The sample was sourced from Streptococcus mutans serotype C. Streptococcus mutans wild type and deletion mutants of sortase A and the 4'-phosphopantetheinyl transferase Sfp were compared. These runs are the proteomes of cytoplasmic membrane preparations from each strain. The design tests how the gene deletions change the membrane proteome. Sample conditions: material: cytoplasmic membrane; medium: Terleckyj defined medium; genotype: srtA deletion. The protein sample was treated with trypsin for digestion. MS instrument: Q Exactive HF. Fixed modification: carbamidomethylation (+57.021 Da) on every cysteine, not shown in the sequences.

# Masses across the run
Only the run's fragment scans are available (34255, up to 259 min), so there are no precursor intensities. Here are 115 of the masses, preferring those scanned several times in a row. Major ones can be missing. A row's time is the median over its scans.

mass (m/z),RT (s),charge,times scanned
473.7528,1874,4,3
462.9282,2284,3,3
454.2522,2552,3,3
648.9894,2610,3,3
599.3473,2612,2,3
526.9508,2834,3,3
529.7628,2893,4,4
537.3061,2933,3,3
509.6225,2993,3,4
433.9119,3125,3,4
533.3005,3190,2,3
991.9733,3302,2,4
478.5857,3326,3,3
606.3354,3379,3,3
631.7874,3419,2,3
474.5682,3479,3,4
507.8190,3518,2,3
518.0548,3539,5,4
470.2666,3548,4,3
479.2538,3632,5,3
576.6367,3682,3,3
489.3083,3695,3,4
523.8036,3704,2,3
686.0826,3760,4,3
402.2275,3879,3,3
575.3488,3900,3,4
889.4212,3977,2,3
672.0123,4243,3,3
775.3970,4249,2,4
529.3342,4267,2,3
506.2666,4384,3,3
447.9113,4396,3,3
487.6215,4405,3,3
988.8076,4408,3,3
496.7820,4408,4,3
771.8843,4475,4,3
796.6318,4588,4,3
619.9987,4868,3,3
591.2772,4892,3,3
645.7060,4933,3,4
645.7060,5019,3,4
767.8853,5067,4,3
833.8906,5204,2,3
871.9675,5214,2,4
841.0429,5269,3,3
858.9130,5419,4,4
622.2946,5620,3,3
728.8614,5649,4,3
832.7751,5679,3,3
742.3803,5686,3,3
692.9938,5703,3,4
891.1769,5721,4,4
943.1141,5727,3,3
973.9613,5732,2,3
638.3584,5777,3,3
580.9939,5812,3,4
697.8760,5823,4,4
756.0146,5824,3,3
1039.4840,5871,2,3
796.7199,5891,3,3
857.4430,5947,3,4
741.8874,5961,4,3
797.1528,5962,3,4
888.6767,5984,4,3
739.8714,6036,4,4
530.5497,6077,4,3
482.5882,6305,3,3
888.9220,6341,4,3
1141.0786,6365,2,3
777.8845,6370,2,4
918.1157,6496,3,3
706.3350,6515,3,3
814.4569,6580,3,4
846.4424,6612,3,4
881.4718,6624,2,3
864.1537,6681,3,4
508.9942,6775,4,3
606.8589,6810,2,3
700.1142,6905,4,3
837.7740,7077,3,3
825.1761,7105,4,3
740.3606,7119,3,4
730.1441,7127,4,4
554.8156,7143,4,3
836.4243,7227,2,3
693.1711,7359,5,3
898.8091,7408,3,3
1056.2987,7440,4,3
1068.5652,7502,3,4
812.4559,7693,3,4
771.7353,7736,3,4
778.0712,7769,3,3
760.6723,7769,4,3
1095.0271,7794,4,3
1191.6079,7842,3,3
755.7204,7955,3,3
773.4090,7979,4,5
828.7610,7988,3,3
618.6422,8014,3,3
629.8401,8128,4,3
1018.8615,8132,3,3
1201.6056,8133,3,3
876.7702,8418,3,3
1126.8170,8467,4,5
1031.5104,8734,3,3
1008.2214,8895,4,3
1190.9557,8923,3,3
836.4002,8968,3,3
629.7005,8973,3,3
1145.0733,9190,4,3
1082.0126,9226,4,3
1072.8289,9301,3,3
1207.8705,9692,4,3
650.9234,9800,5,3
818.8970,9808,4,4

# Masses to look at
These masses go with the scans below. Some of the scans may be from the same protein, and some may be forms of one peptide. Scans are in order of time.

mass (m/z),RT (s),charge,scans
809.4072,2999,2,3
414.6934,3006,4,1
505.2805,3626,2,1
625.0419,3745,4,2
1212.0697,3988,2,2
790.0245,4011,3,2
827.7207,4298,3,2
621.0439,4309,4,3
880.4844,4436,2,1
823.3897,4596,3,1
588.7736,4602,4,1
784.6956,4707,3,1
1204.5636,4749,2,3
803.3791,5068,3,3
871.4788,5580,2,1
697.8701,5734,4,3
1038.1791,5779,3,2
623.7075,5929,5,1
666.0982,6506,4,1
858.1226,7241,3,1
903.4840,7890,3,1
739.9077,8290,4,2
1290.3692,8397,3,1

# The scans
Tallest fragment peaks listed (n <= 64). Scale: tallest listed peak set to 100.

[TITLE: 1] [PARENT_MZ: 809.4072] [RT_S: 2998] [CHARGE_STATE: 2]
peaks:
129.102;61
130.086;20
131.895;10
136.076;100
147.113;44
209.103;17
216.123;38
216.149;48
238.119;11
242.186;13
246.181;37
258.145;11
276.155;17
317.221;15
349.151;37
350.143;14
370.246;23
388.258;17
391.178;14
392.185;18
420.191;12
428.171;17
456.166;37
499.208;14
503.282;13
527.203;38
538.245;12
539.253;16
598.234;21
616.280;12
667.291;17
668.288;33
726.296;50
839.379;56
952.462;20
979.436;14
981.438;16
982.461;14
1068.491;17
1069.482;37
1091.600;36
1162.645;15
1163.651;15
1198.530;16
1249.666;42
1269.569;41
Ranked matches:
  CSAHAAQILYDAAVK [0.99]
Source protein: Aldehyde-alcohol dehydrogenase (adhE, A0AAX1K2M4)
Assigned peaks:
y1-H2O: 129.102
y1-NH3: 130.086
imm Y: 136.076
y1: 147.113
int AH: 209.103
y2: 246.181
y3: 317.221
y4-H2O: 370.246
y4: 388.258
b8^2: 420.191
a4: 428.171
b4: 456.166
a5: 499.208
y5: 503.282
b5: 527.203
b6: 598.234
b7: 726.296
b8: 839.379
b9: 952.462
y10: 1091.600
y11: 1162.645
y11+i: 1163.651

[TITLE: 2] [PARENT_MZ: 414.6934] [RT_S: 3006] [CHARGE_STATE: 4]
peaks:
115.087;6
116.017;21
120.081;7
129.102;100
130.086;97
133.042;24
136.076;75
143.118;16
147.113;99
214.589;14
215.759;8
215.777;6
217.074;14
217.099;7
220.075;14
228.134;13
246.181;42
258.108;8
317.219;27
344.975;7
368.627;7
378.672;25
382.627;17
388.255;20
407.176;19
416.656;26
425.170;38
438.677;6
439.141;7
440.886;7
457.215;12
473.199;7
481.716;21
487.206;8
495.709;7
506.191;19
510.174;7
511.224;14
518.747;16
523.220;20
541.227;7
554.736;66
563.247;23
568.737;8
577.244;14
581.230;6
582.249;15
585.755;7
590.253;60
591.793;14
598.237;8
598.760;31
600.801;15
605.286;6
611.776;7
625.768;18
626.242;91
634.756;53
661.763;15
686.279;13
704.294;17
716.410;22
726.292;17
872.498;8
Relative to scan 1, the neutral mass is about 37.94 Da heavier. Recurring here: scan 1's b6, b7, y1, y2, y3 and y4. Moved by the same mass: scan 1's y5 to 541.227.
Ranked matches:
  CSAHAAQILYDAAVK plus a calcium ion in place of two protons (+37.947 Da), site not determined [0.90]
Source protein: Aldehyde-alcohol dehydrogenase (adhE, A0AAX1K2M4)
Assigned peaks:
y1-H2O: 129.102
y1-NH3: 130.086
a1: 133.042
imm Y: 136.076
y1: 147.113
a2: 220.075
y2: 246.181
y3: 317.219
y4: 388.255
y5-H2O: 523.220
y5: 541.227
y11-H2O^2: 591.793
b6: 598.237
y11^2: 600.801
b11-NH3^2: 626.242
b11^2: 634.756
b12-NH3^2: 661.763
y6-H2O: 686.279
y6: 704.294
b7: 726.292

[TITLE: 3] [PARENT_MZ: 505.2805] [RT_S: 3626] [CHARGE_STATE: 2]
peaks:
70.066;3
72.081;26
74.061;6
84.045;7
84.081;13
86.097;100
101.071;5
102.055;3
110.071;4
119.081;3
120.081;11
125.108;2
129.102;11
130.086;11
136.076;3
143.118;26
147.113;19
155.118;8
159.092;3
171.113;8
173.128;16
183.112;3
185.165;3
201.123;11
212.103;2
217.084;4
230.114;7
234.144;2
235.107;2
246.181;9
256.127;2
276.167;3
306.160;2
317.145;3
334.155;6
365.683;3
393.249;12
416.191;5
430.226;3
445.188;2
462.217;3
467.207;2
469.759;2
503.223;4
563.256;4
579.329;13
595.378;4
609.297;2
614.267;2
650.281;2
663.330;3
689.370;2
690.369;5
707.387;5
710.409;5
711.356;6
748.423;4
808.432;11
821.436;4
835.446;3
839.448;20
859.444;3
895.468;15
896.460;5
Ranked matches:
  AVEDLLLSK plus a sodium ion in place of a proton (+21.982 Da), site not determined [0.90]
Source protein: Aldehyde-alcohol dehydrogenase (adhE, A0AAX1K2M4)
Assigned peaks:
imm V: 72.081
imm E-H2O: 84.045
imm K-NH3: 84.081
imm L/I: 86.097
imm E: 102.055
y1-H2O: 129.102
y1-NH3: 130.086
a2: 143.118
y1: 147.113
b2: 171.113
y2: 234.144
y8^2: 469.759
b6: 663.330
y6: 710.409
y7-H2O: 821.436
y7: 839.448
Likely also present: LSTQWFVK/2 at m/z 504.78, with b2 201.123, y2 246.181, y3 393.249, b4 430.226, y4 579.329, y5 707.387, y6 808.432, y7 895.468

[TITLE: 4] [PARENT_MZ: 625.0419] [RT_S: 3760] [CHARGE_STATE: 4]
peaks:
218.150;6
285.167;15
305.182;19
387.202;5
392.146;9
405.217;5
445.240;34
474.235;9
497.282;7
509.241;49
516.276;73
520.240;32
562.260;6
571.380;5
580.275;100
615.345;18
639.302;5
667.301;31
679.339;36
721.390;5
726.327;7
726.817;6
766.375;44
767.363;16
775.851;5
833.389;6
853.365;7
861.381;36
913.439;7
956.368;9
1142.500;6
Ranked matches:
  KFEDFVFNDN(deam)HGVNGPVAGM(ox)SAK [0.45]
  KFEDFVFN(deam)DNHGVNGPVAGM(ox)SAK [0.25]
  KFEDFVFNDNHGVN(deam)GPVAGM(ox)SAK [0.25]
Source protein: Aldehyde-alcohol dehydrogenase (adhE, A0AAX1K2M4)
Assigned peaks for the leading candidate:
y2: 218.150
y3: 305.182
b3-H2O: 387.202
int FED: 392.146
b3: 405.217
y5-CH4SO: 445.240
y10^2: 474.235
y5: 509.241
y6-CH4SO: 516.276
b4: 520.240
y6-H2O: 562.260
y6: 580.275
y7-CH4SO: 615.345
b5: 667.301
y7: 679.339
b12^2: 726.327
y15-H2O^2: 726.817
b6: 766.375
b13^2: 775.851
b15^2: 861.381
b7: 913.439
b9: 1142.500

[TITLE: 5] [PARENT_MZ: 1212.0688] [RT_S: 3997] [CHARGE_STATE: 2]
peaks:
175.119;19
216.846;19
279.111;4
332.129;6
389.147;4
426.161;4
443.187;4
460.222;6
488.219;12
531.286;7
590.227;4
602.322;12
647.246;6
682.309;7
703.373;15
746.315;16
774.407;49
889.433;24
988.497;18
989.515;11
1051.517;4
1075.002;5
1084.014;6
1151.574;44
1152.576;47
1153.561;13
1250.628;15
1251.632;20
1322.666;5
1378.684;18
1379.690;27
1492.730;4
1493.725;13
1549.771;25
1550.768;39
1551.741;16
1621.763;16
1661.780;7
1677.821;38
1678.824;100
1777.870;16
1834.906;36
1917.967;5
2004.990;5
Ranked matches:
  SGNPSM(ox)GVGAGNGAVYVDATANLER [0.99]
Source protein: Aldehyde-alcohol dehydrogenase (adhE, A0AAX1K2M4)
Assigned peaks:
y1: 175.119
int PSM(ox)G: 389.147
b5-NH3: 426.161
b5: 443.187
int PSM(ox)GV: 488.219
y4: 531.286
b6: 590.227
y5: 602.322
b7: 647.246
b8-CH4SO: 682.309
y6: 703.373
b8: 746.315
y7: 774.407
y8: 889.433
y9: 988.497
y10: 1151.574
y10+i: 1152.576
y11: 1250.628
y11+i: 1251.632
y13: 1378.684
y13+i: 1379.690
y14: 1492.730
y15: 1549.771
y15+i: 1550.768
y17: 1677.821

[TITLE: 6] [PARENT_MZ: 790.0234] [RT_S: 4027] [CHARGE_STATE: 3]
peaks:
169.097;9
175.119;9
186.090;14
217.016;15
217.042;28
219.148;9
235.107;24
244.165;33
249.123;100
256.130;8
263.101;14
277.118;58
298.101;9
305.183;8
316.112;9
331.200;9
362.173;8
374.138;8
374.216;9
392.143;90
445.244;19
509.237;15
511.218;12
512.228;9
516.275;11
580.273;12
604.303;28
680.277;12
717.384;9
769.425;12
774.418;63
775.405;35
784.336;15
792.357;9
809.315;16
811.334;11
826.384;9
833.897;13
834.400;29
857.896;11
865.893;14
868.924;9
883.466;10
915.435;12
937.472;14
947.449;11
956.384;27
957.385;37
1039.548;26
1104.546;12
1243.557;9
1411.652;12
Ranked matches:
  FEDFVFNDNHGVNGPVAGM(ox)SAK [0.90]
Source protein: Aldehyde-alcohol dehydrogenase (adhE, A0AAX1K2M4)
Assigned peaks:
a2: 249.123
b2: 277.118
y3: 305.183
b3-H2O: 374.138
b3: 392.143
y5: 509.237
y6-CH4SO: 516.275
y6: 580.273
precursor-NH3^3: 784.336
y16^2: 792.357
y17-CH4SO^2: 833.897
y17^2: 865.893
y18^2: 915.435
y10: 947.449
y12-CH4SO: 1039.548

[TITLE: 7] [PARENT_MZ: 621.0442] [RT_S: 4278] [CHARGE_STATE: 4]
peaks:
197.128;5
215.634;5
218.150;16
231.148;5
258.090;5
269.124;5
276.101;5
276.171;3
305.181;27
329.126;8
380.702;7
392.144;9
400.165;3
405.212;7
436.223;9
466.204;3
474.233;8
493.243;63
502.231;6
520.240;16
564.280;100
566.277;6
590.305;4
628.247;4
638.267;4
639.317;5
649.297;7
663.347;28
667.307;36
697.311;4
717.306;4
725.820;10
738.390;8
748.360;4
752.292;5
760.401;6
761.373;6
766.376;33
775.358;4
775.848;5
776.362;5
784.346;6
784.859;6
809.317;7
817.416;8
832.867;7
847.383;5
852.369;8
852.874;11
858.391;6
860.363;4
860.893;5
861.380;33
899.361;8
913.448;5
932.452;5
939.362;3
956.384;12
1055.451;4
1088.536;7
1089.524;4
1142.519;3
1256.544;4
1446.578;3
Ranked matches:
  KFEDFVFNDNHGVN(deam)GPVAGMSAK [0.99]
Source protein: Aldehyde-alcohol dehydrogenase (adhE, A0AAX1K2M4)
Assigned peaks:
int PV: 197.128
y2: 218.150
int GMS-H2O: 258.090
int GMS: 276.101
b2: 276.171
y3: 305.181
y8^2: 380.702
int FED: 392.144
b3: 405.212
y4: 436.223
y5: 493.243
b4-H2O: 502.231
b4: 520.240
y6: 564.280
a5: 639.317
b5-H2O: 649.297
y7: 663.347
b5: 667.307
b11^2: 697.311
b12-NH3^2: 717.306
b12^2: 725.820
b6-H2O: 748.360
y8: 760.401
b6: 766.376
b13^2: 775.358
y16-H2O^2: 775.848
y16^2: 784.859
y9: 817.416
b14^2: 832.867
b15-H2O^2: 852.369
b15-NH3^2: 852.874
y17^2: 858.391
b15^2: 861.380
b7: 913.448
y10: 932.452
y12: 1088.536
b9: 1142.519
b10: 1256.544

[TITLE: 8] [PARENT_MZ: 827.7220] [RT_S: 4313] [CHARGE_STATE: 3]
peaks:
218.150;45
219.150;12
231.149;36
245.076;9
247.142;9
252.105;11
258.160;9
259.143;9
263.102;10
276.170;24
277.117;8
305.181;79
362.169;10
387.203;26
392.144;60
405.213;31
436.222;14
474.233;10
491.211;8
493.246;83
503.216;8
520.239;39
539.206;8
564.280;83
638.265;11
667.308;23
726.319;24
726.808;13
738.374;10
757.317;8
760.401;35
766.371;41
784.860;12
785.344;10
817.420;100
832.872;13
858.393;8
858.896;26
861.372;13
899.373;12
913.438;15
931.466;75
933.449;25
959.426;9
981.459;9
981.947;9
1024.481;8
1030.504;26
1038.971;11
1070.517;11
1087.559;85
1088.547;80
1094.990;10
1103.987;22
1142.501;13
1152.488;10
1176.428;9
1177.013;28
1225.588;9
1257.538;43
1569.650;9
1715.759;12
Same neutral mass as scan 7, at another charge. A modification may sit on another residue here, which would move the fragments between the two sites. Shared peaks include scan 7's y3, y4, y5, y6, y8, y9, y16^2 and y17^2.
Ranked matches:
  KFEDFVFNDN(deam)HGVNGPVAGMSAK [0.90]
  KFEDFVFN(deam)DNHGVNGPVAGMSAK [0.05]
Source protein: Aldehyde-alcohol dehydrogenase (adhE, A0AAX1K2M4)
Assigned peaks for the leading candidate:
y2: 218.150
int FV-CO: 219.150
int ED: 245.076
int FV: 247.142
b4-NH3^2: 252.105
b2-H2O: 258.160
b2-NH3: 259.143
int DF: 263.102
b2: 276.170
int FE: 277.117
y3: 305.181
int DFV: 362.169
b3-H2O: 387.203
int FED: 392.144
b3: 405.213
y4: 436.222
int EDFV: 491.211
y5: 493.246
b4-NH3: 503.216
b4: 520.239
y6: 564.280
b5: 667.308
b12^2: 726.319
y8: 760.401
b6: 766.371
y16^2: 784.860
y9: 817.420
b14^2: 832.872
y17^2: 858.393
b15^2: 861.372
b7: 913.438
y10: 931.466
y19^2: 981.459
y20^2: 1038.971
y12-NH3: 1070.517
y12: 1087.559
y21-NH3^2: 1094.990
b9: 1142.501
b10: 1257.538
y17: 1715.759

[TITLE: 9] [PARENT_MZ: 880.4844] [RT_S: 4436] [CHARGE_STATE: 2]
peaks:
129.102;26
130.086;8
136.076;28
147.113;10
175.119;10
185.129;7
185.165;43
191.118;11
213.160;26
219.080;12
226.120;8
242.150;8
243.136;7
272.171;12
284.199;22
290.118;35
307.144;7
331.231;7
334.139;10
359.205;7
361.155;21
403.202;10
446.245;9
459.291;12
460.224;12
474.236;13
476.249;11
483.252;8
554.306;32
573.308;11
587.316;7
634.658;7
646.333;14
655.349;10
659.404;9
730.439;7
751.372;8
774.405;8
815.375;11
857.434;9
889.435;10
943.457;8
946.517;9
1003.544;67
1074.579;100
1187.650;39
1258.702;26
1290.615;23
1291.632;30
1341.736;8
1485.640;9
Ranked matches:
  IVAAM(ox)ALAGSEASLQLAK [0.99]
Source protein: Aldehyde-alcohol dehydrogenase (adhE, A0AAX1K2M4)
Assigned peaks:
y1-H2O: 129.102
y1-NH3: 130.086
y1: 147.113
a2: 185.165
b2: 213.160
int AM(ox): 219.080
b3: 284.199
int AAM(ox): 290.118
y3: 331.231
int AAM(ox)A: 361.155
int AM(ox)AL: 403.202
y4: 459.291
b6: 573.308
y6: 659.404
y7: 730.439
y16^2: 774.405
y9: 946.517
y10: 1003.544
y11: 1074.579
y12: 1187.650
y13: 1258.702
y14-CH4SO: 1341.736
Likely also present: AIGPEPWNAAYVEPSR/2 at m/z 878.94, with y1 175.119, b2 185.129, b3 242.150, y3 359.205, y5 587.316, b7 751.372

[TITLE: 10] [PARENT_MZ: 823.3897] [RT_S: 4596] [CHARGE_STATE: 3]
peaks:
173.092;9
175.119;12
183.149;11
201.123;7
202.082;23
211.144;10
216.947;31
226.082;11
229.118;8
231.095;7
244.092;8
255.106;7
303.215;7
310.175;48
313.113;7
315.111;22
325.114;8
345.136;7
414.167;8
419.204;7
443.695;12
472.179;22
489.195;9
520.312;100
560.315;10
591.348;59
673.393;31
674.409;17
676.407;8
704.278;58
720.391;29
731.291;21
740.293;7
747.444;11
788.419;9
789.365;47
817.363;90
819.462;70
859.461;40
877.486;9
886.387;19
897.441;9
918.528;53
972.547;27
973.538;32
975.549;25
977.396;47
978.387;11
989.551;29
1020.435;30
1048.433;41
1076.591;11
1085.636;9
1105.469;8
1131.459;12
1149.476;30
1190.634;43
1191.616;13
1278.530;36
Ranked matches:
  RFDN(-nh3)GMICATENSAVVEAPIYK [0.70]
Source protein: Aldehyde-alcohol dehydrogenase (adhE, A0AAX1K2M4), if the peptide is right
Assigned peaks:
int AT: 173.092
int PI-CO: 183.149
int VE-CO: 201.123
int NS: 202.082
int PI: 211.144
int EN-H2O: 226.082
int VE: 229.118
int TE: 231.095
int EN: 244.092
y2: 310.175
b3: 419.204
b8^2: 489.195
y4: 520.312
y5: 591.348
b6: 704.278
y6: 720.391
b13-H2O^2: 731.291
b13^2: 740.293
a7: 789.365
b7: 817.363
y7: 819.462
y8: 918.528
y9-NH3: 972.547
b8: 977.396
y9: 989.551
a9: 1020.435
b9: 1048.433
y10: 1076.591
b10-H2O: 1131.459
b10: 1149.476
y11: 1190.634
b11: 1278.530

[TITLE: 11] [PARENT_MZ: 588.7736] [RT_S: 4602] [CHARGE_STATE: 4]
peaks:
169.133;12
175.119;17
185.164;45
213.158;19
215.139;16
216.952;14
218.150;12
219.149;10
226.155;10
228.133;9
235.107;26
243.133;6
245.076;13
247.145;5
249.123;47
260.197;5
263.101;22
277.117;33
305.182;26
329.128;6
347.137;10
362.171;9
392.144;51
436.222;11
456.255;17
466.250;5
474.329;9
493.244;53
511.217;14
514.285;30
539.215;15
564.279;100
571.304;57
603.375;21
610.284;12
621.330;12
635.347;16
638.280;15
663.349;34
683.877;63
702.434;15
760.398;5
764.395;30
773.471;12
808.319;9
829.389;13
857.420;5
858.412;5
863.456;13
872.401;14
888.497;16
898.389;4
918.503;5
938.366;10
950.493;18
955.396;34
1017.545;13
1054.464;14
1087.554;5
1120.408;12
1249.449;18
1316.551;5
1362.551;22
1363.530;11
Relative to scan 6, this peptide measures about 15.98 Da lighter. The peaks in common include scan 6's b2, b3 and y3. Shifted by that mass: scan 6's y5 to 493.244, y6 to 564.279.
Ranked matches:
  FEDFVFNDNHGVNGPVAGMSAK [0.99]
Source protein: Aldehyde-alcohol dehydrogenase (adhE, A0AAX1K2M4)
Assigned peaks:
y2: 218.150
int VAG: 228.133
a2: 249.123
b2: 277.117
y3: 305.182
int AGMS: 347.137
int DFV: 362.171
b3: 392.144
y4: 436.222
y5: 493.244
a4: 511.217
b4: 539.215
y6: 564.279
a5: 610.284
b5: 638.280
y7: 663.349
y8: 760.398
y12: 1087.554

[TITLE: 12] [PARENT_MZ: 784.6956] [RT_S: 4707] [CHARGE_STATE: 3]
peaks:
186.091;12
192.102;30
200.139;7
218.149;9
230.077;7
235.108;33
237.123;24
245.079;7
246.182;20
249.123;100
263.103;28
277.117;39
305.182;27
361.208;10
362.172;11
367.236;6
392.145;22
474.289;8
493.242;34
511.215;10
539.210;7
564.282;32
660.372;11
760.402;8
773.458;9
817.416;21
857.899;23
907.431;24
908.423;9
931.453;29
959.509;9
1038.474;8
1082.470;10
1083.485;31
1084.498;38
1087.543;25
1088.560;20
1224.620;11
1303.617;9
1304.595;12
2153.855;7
Same neutral mass as scan 11, at another charge, but 2 min later. The peaks in common include that scan's b3, b4, y2, y3, y5, y6, y8 and y12.
Ranked matches:
  FEDFVFNDNHGVNGPVAGMSAK [0.99]
Source protein: Aldehyde-alcohol dehydrogenase (adhE, A0AAX1K2M4)
Assigned peaks:
y2-H2O: 200.139
y2: 218.149
int ND: 230.077
int DF-CO: 235.108
a2: 249.123
int DF: 263.103
b2: 277.117
y3: 305.182
int DFV: 362.172
b3: 392.145
y5: 493.242
a4: 511.215
b4: 539.210
y6: 564.282
y8: 760.402
y9: 817.416
y17^2: 857.899
y18^2: 907.431
y10: 931.453
y20^2: 1038.474
y12: 1087.543
y13: 1224.620

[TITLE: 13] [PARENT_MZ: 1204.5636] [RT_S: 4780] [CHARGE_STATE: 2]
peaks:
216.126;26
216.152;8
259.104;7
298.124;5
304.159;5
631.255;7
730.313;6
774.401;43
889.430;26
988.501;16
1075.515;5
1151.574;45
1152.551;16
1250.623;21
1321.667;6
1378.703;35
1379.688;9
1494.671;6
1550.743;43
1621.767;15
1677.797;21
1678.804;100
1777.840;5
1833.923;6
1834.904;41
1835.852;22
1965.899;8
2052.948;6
Compared with scan 5, the neutral mass is about 15.01 Da lighter. Shared peaks include scan 5's y7, y8, y9, y10, y11 and y13.
Ranked matches:
  SGNPSMGVGAGN(deam)GAVYVDATANLER [0.98]
Source protein: Aldehyde-alcohol dehydrogenase (adhE, A0AAX1K2M4)
Assigned peaks:
b3: 259.104
y2: 304.159
b7: 631.255
b8: 730.313
y7: 774.401
y8: 889.430
y9: 988.501
y22^2: 1075.515
y10: 1151.574
y24-NH3^2: 1152.551
y11: 1250.623
y12: 1321.667
y13: 1378.703
y15: 1550.743
y16: 1621.767
y17: 1678.804
y18: 1777.840
y19: 1834.904
y20: 1965.899
y21: 2052.948

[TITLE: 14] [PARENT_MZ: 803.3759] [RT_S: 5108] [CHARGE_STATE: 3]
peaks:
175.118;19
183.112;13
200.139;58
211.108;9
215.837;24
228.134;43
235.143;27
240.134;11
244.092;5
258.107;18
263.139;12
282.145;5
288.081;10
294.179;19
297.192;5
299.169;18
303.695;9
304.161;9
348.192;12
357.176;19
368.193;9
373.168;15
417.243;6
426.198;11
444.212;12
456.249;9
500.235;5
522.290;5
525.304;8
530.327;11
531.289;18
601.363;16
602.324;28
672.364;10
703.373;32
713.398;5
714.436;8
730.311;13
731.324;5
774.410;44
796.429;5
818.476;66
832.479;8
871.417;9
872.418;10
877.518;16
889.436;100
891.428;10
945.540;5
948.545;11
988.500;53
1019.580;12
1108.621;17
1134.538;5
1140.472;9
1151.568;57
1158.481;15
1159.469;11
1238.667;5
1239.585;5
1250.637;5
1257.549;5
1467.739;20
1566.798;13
The same neutral mass as scan 13, at another charge, but 5 min later. The peaks in common include that scan's b8, y2, y7, y8, y9, y10 and y11.
Ranked matches:
  SGNPSMGVGAGN(deam)GAVYVDATANLER [0.85]
Source protein: Aldehyde-alcohol dehydrogenase (adhE, A0AAX1K2M4)
Assigned peaks:
y1: 175.118
int NL-CO: 200.139
int NL: 228.134
int VY-CO: 235.143
int AGN(deam): 244.092
int VY: 263.139
int ANL: 299.169
y2: 304.161
int NLE: 357.176
y3: 417.243
y4: 531.289
y5: 602.324
y6: 703.373
b8: 730.311
y7: 774.410
y8-H2O: 871.417
y8-NH3: 872.418
y8: 889.436
y9: 988.500
y10-NH3: 1134.538
b14-H2O: 1140.472
y10: 1151.568
b14: 1158.481
y11: 1250.637
b15: 1257.549

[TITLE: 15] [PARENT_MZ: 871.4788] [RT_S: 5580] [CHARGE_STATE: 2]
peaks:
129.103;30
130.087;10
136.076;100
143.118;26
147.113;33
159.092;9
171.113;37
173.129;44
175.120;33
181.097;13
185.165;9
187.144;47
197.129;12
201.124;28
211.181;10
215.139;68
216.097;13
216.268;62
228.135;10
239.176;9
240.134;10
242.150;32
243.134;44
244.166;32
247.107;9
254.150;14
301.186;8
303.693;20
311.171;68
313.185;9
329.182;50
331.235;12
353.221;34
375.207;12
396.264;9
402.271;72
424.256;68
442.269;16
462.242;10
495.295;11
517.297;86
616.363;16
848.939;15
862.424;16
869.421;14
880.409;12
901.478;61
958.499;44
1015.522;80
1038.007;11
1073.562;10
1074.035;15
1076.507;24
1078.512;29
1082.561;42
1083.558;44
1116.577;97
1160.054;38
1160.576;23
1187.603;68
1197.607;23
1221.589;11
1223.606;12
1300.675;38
Ranked matches:
  GIASILATGGPGMVN(deam)AALK [0.99]
Source protein: Aldehyde-alcohol dehydrogenase (adhE, A0AAX1K2M4)
Assigned peaks:
y1-H2O: 129.103
y1-NH3: 130.087
a2: 143.118
y1: 147.113
b2: 171.113
int SI-CO: 173.129
int SI: 201.124
int TGG: 216.097
b3: 242.150
a4: 301.186
b4-H2O: 311.171
b4: 329.182
y3: 331.235
y4: 402.271
b5-H2O: 424.256
b5: 442.269
y5: 517.297
y6: 616.363
y9: 901.478
y10: 958.499
y11: 1015.522
y12: 1116.577
y13: 1187.603
y14: 1300.675

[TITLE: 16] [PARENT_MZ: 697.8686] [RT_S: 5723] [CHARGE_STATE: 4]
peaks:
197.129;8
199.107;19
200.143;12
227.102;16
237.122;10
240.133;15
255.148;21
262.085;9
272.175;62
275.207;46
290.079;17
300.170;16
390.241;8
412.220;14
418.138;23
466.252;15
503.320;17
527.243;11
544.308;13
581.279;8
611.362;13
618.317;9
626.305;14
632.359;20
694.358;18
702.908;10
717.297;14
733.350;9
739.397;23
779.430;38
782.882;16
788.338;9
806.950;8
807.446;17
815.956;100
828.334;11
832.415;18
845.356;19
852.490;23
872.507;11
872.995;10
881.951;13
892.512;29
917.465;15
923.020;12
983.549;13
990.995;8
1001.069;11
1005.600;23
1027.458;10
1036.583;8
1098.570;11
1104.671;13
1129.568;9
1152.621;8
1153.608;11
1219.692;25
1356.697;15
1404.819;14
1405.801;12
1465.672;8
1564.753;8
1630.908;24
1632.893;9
Ranked matches:
  WICEQAGVTLPEGKDVLLFELDKK [0.99]
Source protein: Aldehyde-alcohol dehydrogenase (adhE, A0AAX1K2M4)
Assigned peaks:
int PE-CO: 199.107
int PE: 227.102
int CE-CO: 262.085
a2: 272.175
y2: 275.207
int CE: 290.079
b2: 300.170
y3: 390.241
int PEGK: 412.220
int CEQ: 418.138
y4: 503.320
int PEGKD: 527.243
y14^3: 544.308
y5: 632.359
y12^2: 702.908
b5: 717.297
y6: 779.430
b6: 788.338
y14-H2O^2: 806.950
y14-NH3^2: 807.446
y14^2: 815.956
b7-NH3: 828.334
b7: 845.356
y15^2: 872.507
y7: 892.512
y16^2: 923.020
y18^2: 1001.069
y8: 1005.600
b9-H2O: 1027.458
y19^2: 1036.583
y9: 1104.671
y10: 1219.692
y12: 1404.819
y14: 1630.908

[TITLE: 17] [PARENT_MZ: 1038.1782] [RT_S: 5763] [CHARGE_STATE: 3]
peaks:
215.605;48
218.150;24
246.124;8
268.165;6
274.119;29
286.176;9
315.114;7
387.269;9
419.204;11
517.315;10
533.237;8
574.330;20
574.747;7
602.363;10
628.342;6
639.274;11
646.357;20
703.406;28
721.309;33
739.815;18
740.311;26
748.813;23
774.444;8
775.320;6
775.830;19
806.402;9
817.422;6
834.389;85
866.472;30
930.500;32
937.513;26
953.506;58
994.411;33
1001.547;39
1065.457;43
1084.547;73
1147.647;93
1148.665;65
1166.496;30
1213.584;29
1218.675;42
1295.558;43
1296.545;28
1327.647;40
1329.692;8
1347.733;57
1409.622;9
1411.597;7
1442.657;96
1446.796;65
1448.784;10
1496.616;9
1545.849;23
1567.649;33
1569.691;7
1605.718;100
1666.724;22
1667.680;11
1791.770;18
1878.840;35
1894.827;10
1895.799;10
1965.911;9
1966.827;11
Ranked matches:
  RFDNGMICATENSAVVEAPIYKEWLAK [0.99]
Source protein: Aldehyde-alcohol dehydrogenase (adhE, A0AAX1K2M4)
Assigned peaks:
y2: 218.150
int IC: 274.119
b3: 419.204
y4: 517.315
b4: 533.237
y9^2: 574.330
b10-H2O^2: 574.747
y5-H2O: 628.342
b11-H2O^2: 639.274
y5: 646.357
b6: 721.309
b13-H2O^2: 739.815
b13-NH3^2: 740.311
b13^2: 748.813
y6: 774.444
b14-H2O^2: 775.320
b14-NH3^2: 775.830
int PIYKEW: 817.422
b7: 834.389
y7: 937.513
b8: 994.411
b9: 1065.457
y9: 1147.647
b10: 1166.496
y10: 1218.675
b11: 1295.558
y11: 1347.733
b12: 1409.622
y12: 1446.796
b13: 1496.616
y13: 1545.849
b14: 1567.649
b15: 1666.724
b17: 1894.827
b18: 1965.911
Likely also present: VVSWYDNEMSYTSQLVR/2 at m/z 1038.99, with b3 286.176, y3 387.269, y5 602.363, y6 703.406, y7 866.472, y8 953.506, y9 1084.547, y10 1213.584, y12 1442.657, y13 1605.718

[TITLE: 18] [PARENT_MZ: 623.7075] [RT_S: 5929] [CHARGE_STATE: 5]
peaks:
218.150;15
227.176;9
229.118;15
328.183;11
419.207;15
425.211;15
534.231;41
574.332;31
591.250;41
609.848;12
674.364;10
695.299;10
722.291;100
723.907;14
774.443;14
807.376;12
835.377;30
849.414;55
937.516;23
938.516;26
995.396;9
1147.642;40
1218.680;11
Ranked matches:
  RFDN(deam)GMICATENSAVVEAPIYKEWLAK at M+1 [0.90]
Source protein: Aldehyde-alcohol dehydrogenase (adhE, A0AAX1K2M4)
Assigned peaks:
y2: 218.150
int VE: 229.118
b3: 419.207
b4: 534.231
y9^2: 574.332
b5: 591.250
y10^2: 609.848
y11^2: 674.364
b6: 722.291
y12^2: 723.907
y6: 774.443
a7: 807.376
b7: 835.377
y7: 937.516
y7+i: 938.516
b8: 995.396
y9: 1147.642
y10: 1218.680

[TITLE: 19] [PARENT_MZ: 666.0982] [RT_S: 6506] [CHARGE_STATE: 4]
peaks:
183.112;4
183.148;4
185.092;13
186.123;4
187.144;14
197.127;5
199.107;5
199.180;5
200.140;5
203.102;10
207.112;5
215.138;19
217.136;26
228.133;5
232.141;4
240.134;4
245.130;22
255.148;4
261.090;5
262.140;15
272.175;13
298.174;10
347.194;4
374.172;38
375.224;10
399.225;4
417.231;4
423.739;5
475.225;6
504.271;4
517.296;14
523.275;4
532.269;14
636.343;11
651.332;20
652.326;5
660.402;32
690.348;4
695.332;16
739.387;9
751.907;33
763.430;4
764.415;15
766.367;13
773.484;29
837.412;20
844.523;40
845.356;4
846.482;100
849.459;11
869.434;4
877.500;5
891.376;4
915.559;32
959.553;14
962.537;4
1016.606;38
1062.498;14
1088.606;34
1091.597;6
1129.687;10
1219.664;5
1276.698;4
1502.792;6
Ranked matches:
  WICEQAGVTLPEGKDVLLFELDK at M+1 [0.90]
Source protein: Aldehyde-alcohol dehydrogenase (adhE, A0AAX1K2M4)
Assigned peaks:
y2: 262.140
a2: 272.175
y3: 375.224
y4: 504.271
y5: 651.332
y13^2: 751.907
y6: 764.415
b7: 845.356
y7: 877.500
y8-NH3: 959.553
y9: 1091.597
y11: 1276.698
y13: 1502.792

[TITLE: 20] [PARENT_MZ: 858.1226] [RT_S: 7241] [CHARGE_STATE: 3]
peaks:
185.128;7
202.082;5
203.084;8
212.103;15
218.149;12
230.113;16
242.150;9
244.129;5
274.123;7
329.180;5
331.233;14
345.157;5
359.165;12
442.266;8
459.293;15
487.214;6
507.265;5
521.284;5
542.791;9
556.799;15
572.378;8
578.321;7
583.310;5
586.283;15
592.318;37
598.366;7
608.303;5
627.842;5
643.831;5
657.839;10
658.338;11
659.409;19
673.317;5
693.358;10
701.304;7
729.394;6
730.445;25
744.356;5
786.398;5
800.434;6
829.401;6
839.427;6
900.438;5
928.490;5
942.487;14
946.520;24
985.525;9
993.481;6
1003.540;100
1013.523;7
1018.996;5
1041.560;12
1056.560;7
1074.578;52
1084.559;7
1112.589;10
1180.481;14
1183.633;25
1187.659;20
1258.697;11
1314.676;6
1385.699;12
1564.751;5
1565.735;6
Relative to scan 9, the neutral mass is about 812.39 Da heavier. Shared peaks include that scan's y4, y6, y7, y9, y10, y11, y12 and y13. Shifted by that mass: scan 9's b6 to 1385.699 (b13 here).
Ranked matches:
  TQEQVDKIVAAMALAGSEASLQLAK [0.99]
Source protein: Aldehyde-alcohol dehydrogenase (adhE, A0AAX1K2M4)
Assigned peaks:
int AL: 185.128
int AM: 203.084
b2-H2O: 212.103
y2: 218.149
b2: 230.113
int LQ: 242.150
int DK: 244.129
int AAM: 274.123
int SLQ: 329.180
y3: 331.233
int AAMA: 345.157
y4-NH3: 442.266
y4: 459.293
b4: 487.214
b9^2: 521.284
b10^2: 556.799
y5: 572.378
b11-H2O^2: 583.310
b5: 586.283
b11^2: 592.318
b12^2: 657.839
b12^2+i: 658.338
y6: 659.409
a6: 673.317
b13^2: 693.358
b6: 701.304
y7: 730.445
b7: 829.401
b8: 942.487
y9: 946.520
y10-H2O: 985.525
y10: 1003.540
b9: 1041.560
y11-H2O: 1056.560
y11: 1074.578
b10: 1112.589
b11: 1183.633
y12: 1187.659
y13: 1258.697
b12: 1314.676
b13: 1385.699

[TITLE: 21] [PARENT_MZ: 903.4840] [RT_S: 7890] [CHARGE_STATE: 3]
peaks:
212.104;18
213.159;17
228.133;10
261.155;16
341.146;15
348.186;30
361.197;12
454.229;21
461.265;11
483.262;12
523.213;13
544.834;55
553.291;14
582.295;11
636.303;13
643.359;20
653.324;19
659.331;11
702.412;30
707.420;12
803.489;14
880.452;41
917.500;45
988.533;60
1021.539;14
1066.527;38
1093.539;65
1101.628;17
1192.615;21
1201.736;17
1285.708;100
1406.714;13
Ranked matches:
  AGAPENIVQWIEIPSIANTGALISNK at M+2 [0.90]
Source protein: Aldehyde-alcohol dehydrogenase (adhE, A0AAX1K2M4)
Assigned peaks:
int IV: 213.159
int NI: 228.133
y2: 261.155
int PEN: 341.146
y3: 348.186
int PENI: 454.229
y4: 461.265
b6-NH3: 523.213
b7-NH3: 636.303
y13^2: 643.359
b7: 653.324
y7: 702.412
b9: 880.452
y9: 917.500
y10: 988.533
b10: 1066.527
y11: 1101.628
y13: 1285.708

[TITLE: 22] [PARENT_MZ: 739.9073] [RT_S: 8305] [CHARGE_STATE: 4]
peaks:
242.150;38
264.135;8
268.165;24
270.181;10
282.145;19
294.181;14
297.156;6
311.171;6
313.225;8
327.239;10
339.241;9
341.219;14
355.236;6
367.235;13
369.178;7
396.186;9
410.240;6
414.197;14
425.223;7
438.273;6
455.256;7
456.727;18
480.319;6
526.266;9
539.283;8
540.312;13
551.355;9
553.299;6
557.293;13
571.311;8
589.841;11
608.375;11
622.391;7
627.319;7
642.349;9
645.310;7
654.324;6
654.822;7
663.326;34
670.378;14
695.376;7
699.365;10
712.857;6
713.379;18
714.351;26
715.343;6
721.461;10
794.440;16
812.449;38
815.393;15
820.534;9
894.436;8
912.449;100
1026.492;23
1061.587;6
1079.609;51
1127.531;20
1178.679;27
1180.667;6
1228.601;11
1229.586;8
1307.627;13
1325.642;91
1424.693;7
Ranked matches:
  VAGSIEIAAPLGVLAGIVPTTNPTSTTMFK [0.99]
Source protein: Aldehyde-alcohol dehydrogenase (adhE, A0AAX1K2M4)
Assigned peaks:
int LAG: 242.150
int PLG: 268.165
int LGV: 270.181
y2: 294.181
b4-H2O: 297.156
int GVLA: 341.219
int LAGI: 355.236
int PLGV: 367.235
b5-H2O: 410.240
int PTTN: 414.197
y3: 425.223
y8^2: 456.727
int PLGVL: 480.319
y4: 526.266
b6-H2O: 539.283
int PLGVLA: 551.355
b6: 557.293
y5: 627.319
y12-H2O^2: 654.324
y12-H2O^2+i: 654.822
y12^2: 663.326
b7: 670.378
y13^2: 712.857
y6: 714.351
b9-H2O: 794.440
b9: 812.449
y7: 815.393
y8-H2O: 894.436
y8: 912.449
y9: 1026.492
b12-H2O: 1061.587
b12: 1079.609
y10: 1127.531
b13: 1178.679
y11: 1228.601
y12-H2O: 1307.627
y12: 1325.642
y13: 1424.693

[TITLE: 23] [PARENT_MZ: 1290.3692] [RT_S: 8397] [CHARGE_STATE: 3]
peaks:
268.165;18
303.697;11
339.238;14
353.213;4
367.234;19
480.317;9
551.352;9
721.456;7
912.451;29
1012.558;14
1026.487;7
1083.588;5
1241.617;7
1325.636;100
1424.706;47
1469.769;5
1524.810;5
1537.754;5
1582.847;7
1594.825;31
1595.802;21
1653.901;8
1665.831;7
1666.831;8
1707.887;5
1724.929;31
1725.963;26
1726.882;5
Compared with scan 22, this peptide measures about 912.49 Da heavier. Recurring here: scan 22's y8, y9, y12 and y13. Moved by the same mass: that scan's b6 to 1469.769 (b15 here), b7 to 1582.847 (b16 here), b9 to 1724.929 (b18 here).
Ranked matches:
  TVGIIGEDKVAGSIEIAAPLGVLAGIVPTTNPTSTTMFK [0.90]
Source protein: Aldehyde-alcohol dehydrogenase (adhE, A0AAX1K2M4)
Assigned peaks:
int PLG: 268.165
b4-H2O: 353.213
int PLGV: 367.234
int PLGVL: 480.317
int PLGVLA: 551.352
y8: 912.451
b10: 1012.558
y9: 1026.487
b11: 1083.588
y12: 1325.636
y13: 1424.706
b15: 1469.769
y14: 1537.754
b16: 1582.847
y15: 1594.825
b17: 1653.901
y16: 1665.831
y16+i: 1666.831
b18-NH3: 1707.887
b18: 1724.929

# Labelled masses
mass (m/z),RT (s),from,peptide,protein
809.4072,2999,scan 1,CSAHAAQILYDAAVK,adhE
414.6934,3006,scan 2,CSAHAAQILYDAAVK with a calcium ion in place of two protons (+37.947 Da); the site is not settled,adhE
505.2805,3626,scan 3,AVEDLLLSK with a sodium ion in place of a proton (+21.982 Da) (unlocalised),adhE
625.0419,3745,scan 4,KFEDFVFNDN(deam)HGVNGPVAGM(ox)SAK (site uncertain),adhE
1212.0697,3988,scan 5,SGNPSM(ox)GVGAGNGAVYVDATANLER,adhE
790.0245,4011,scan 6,FEDFVFNDNHGVNGPVAGM(ox)SAK,adhE
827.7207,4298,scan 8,KFEDFVFNDN(deam)HGVNGPVAGMSAK (site uncertain),adhE
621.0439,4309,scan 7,KFEDFVFNDNHGVN(deam)GPVAGMSAK,adhE
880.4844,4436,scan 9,IVAAM(ox)ALAGSEASLQLAK,adhE
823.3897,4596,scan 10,RFDN(-nh3)GMICATENSAVVEAPIYK (uncertain),"adhE, if the peptide is right"
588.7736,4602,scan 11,FEDFVFNDNHGVNGPVAGMSAK,adhE
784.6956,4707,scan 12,FEDFVFNDNHGVNGPVAGMSAK,adhE
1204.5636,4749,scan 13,SGNPSMGVGAGN(deam)GAVYVDATANLER,adhE
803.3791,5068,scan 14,SGNPSMGVGAGN(deam)GAVYVDATANLER,adhE
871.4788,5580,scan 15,GIASILATGGPGMVN(deam)AALK,adhE
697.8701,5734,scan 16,WICEQAGVTLPEGKDVLLFELDKK,adhE
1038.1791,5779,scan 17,RFDNGMICATENSAVVEAPIYKEWLAK,adhE
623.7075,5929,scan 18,RFDN(deam)GMICATENSAVVEAPIYKEWLAK at M+1,adhE
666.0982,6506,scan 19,WICEQAGVTLPEGKDVLLFELDK at M+1,adhE
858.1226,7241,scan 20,TQEQVDKIVAAMALAGSEASLQLAK,adhE
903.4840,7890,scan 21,AGAPENIVQWIEIPSIANTGALISNK at M+2,adhE
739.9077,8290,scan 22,VAGSIEIAAPLGVLAGIVPTTNPTSTTMFK,adhE
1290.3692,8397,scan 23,TVGIIGEDKVAGSIEIAAPLGVLAGIVPTTNPTSTTMFK,adhE

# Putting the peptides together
- Scans 1, 2, 3, 4, 5, 6, 7, 8, 9, 11, 12, 13, 14, 15, 16, 17, 18, 19, 20, 21, 22 and 23: 14 peptides of Aldehyde-alcohol dehydrogenase (adhE, A0AAX1K2M4). These scans cover residues 38-62, 96-134, 156-276 and 292-338 of its 889 residues. Scan 10 may belong here too.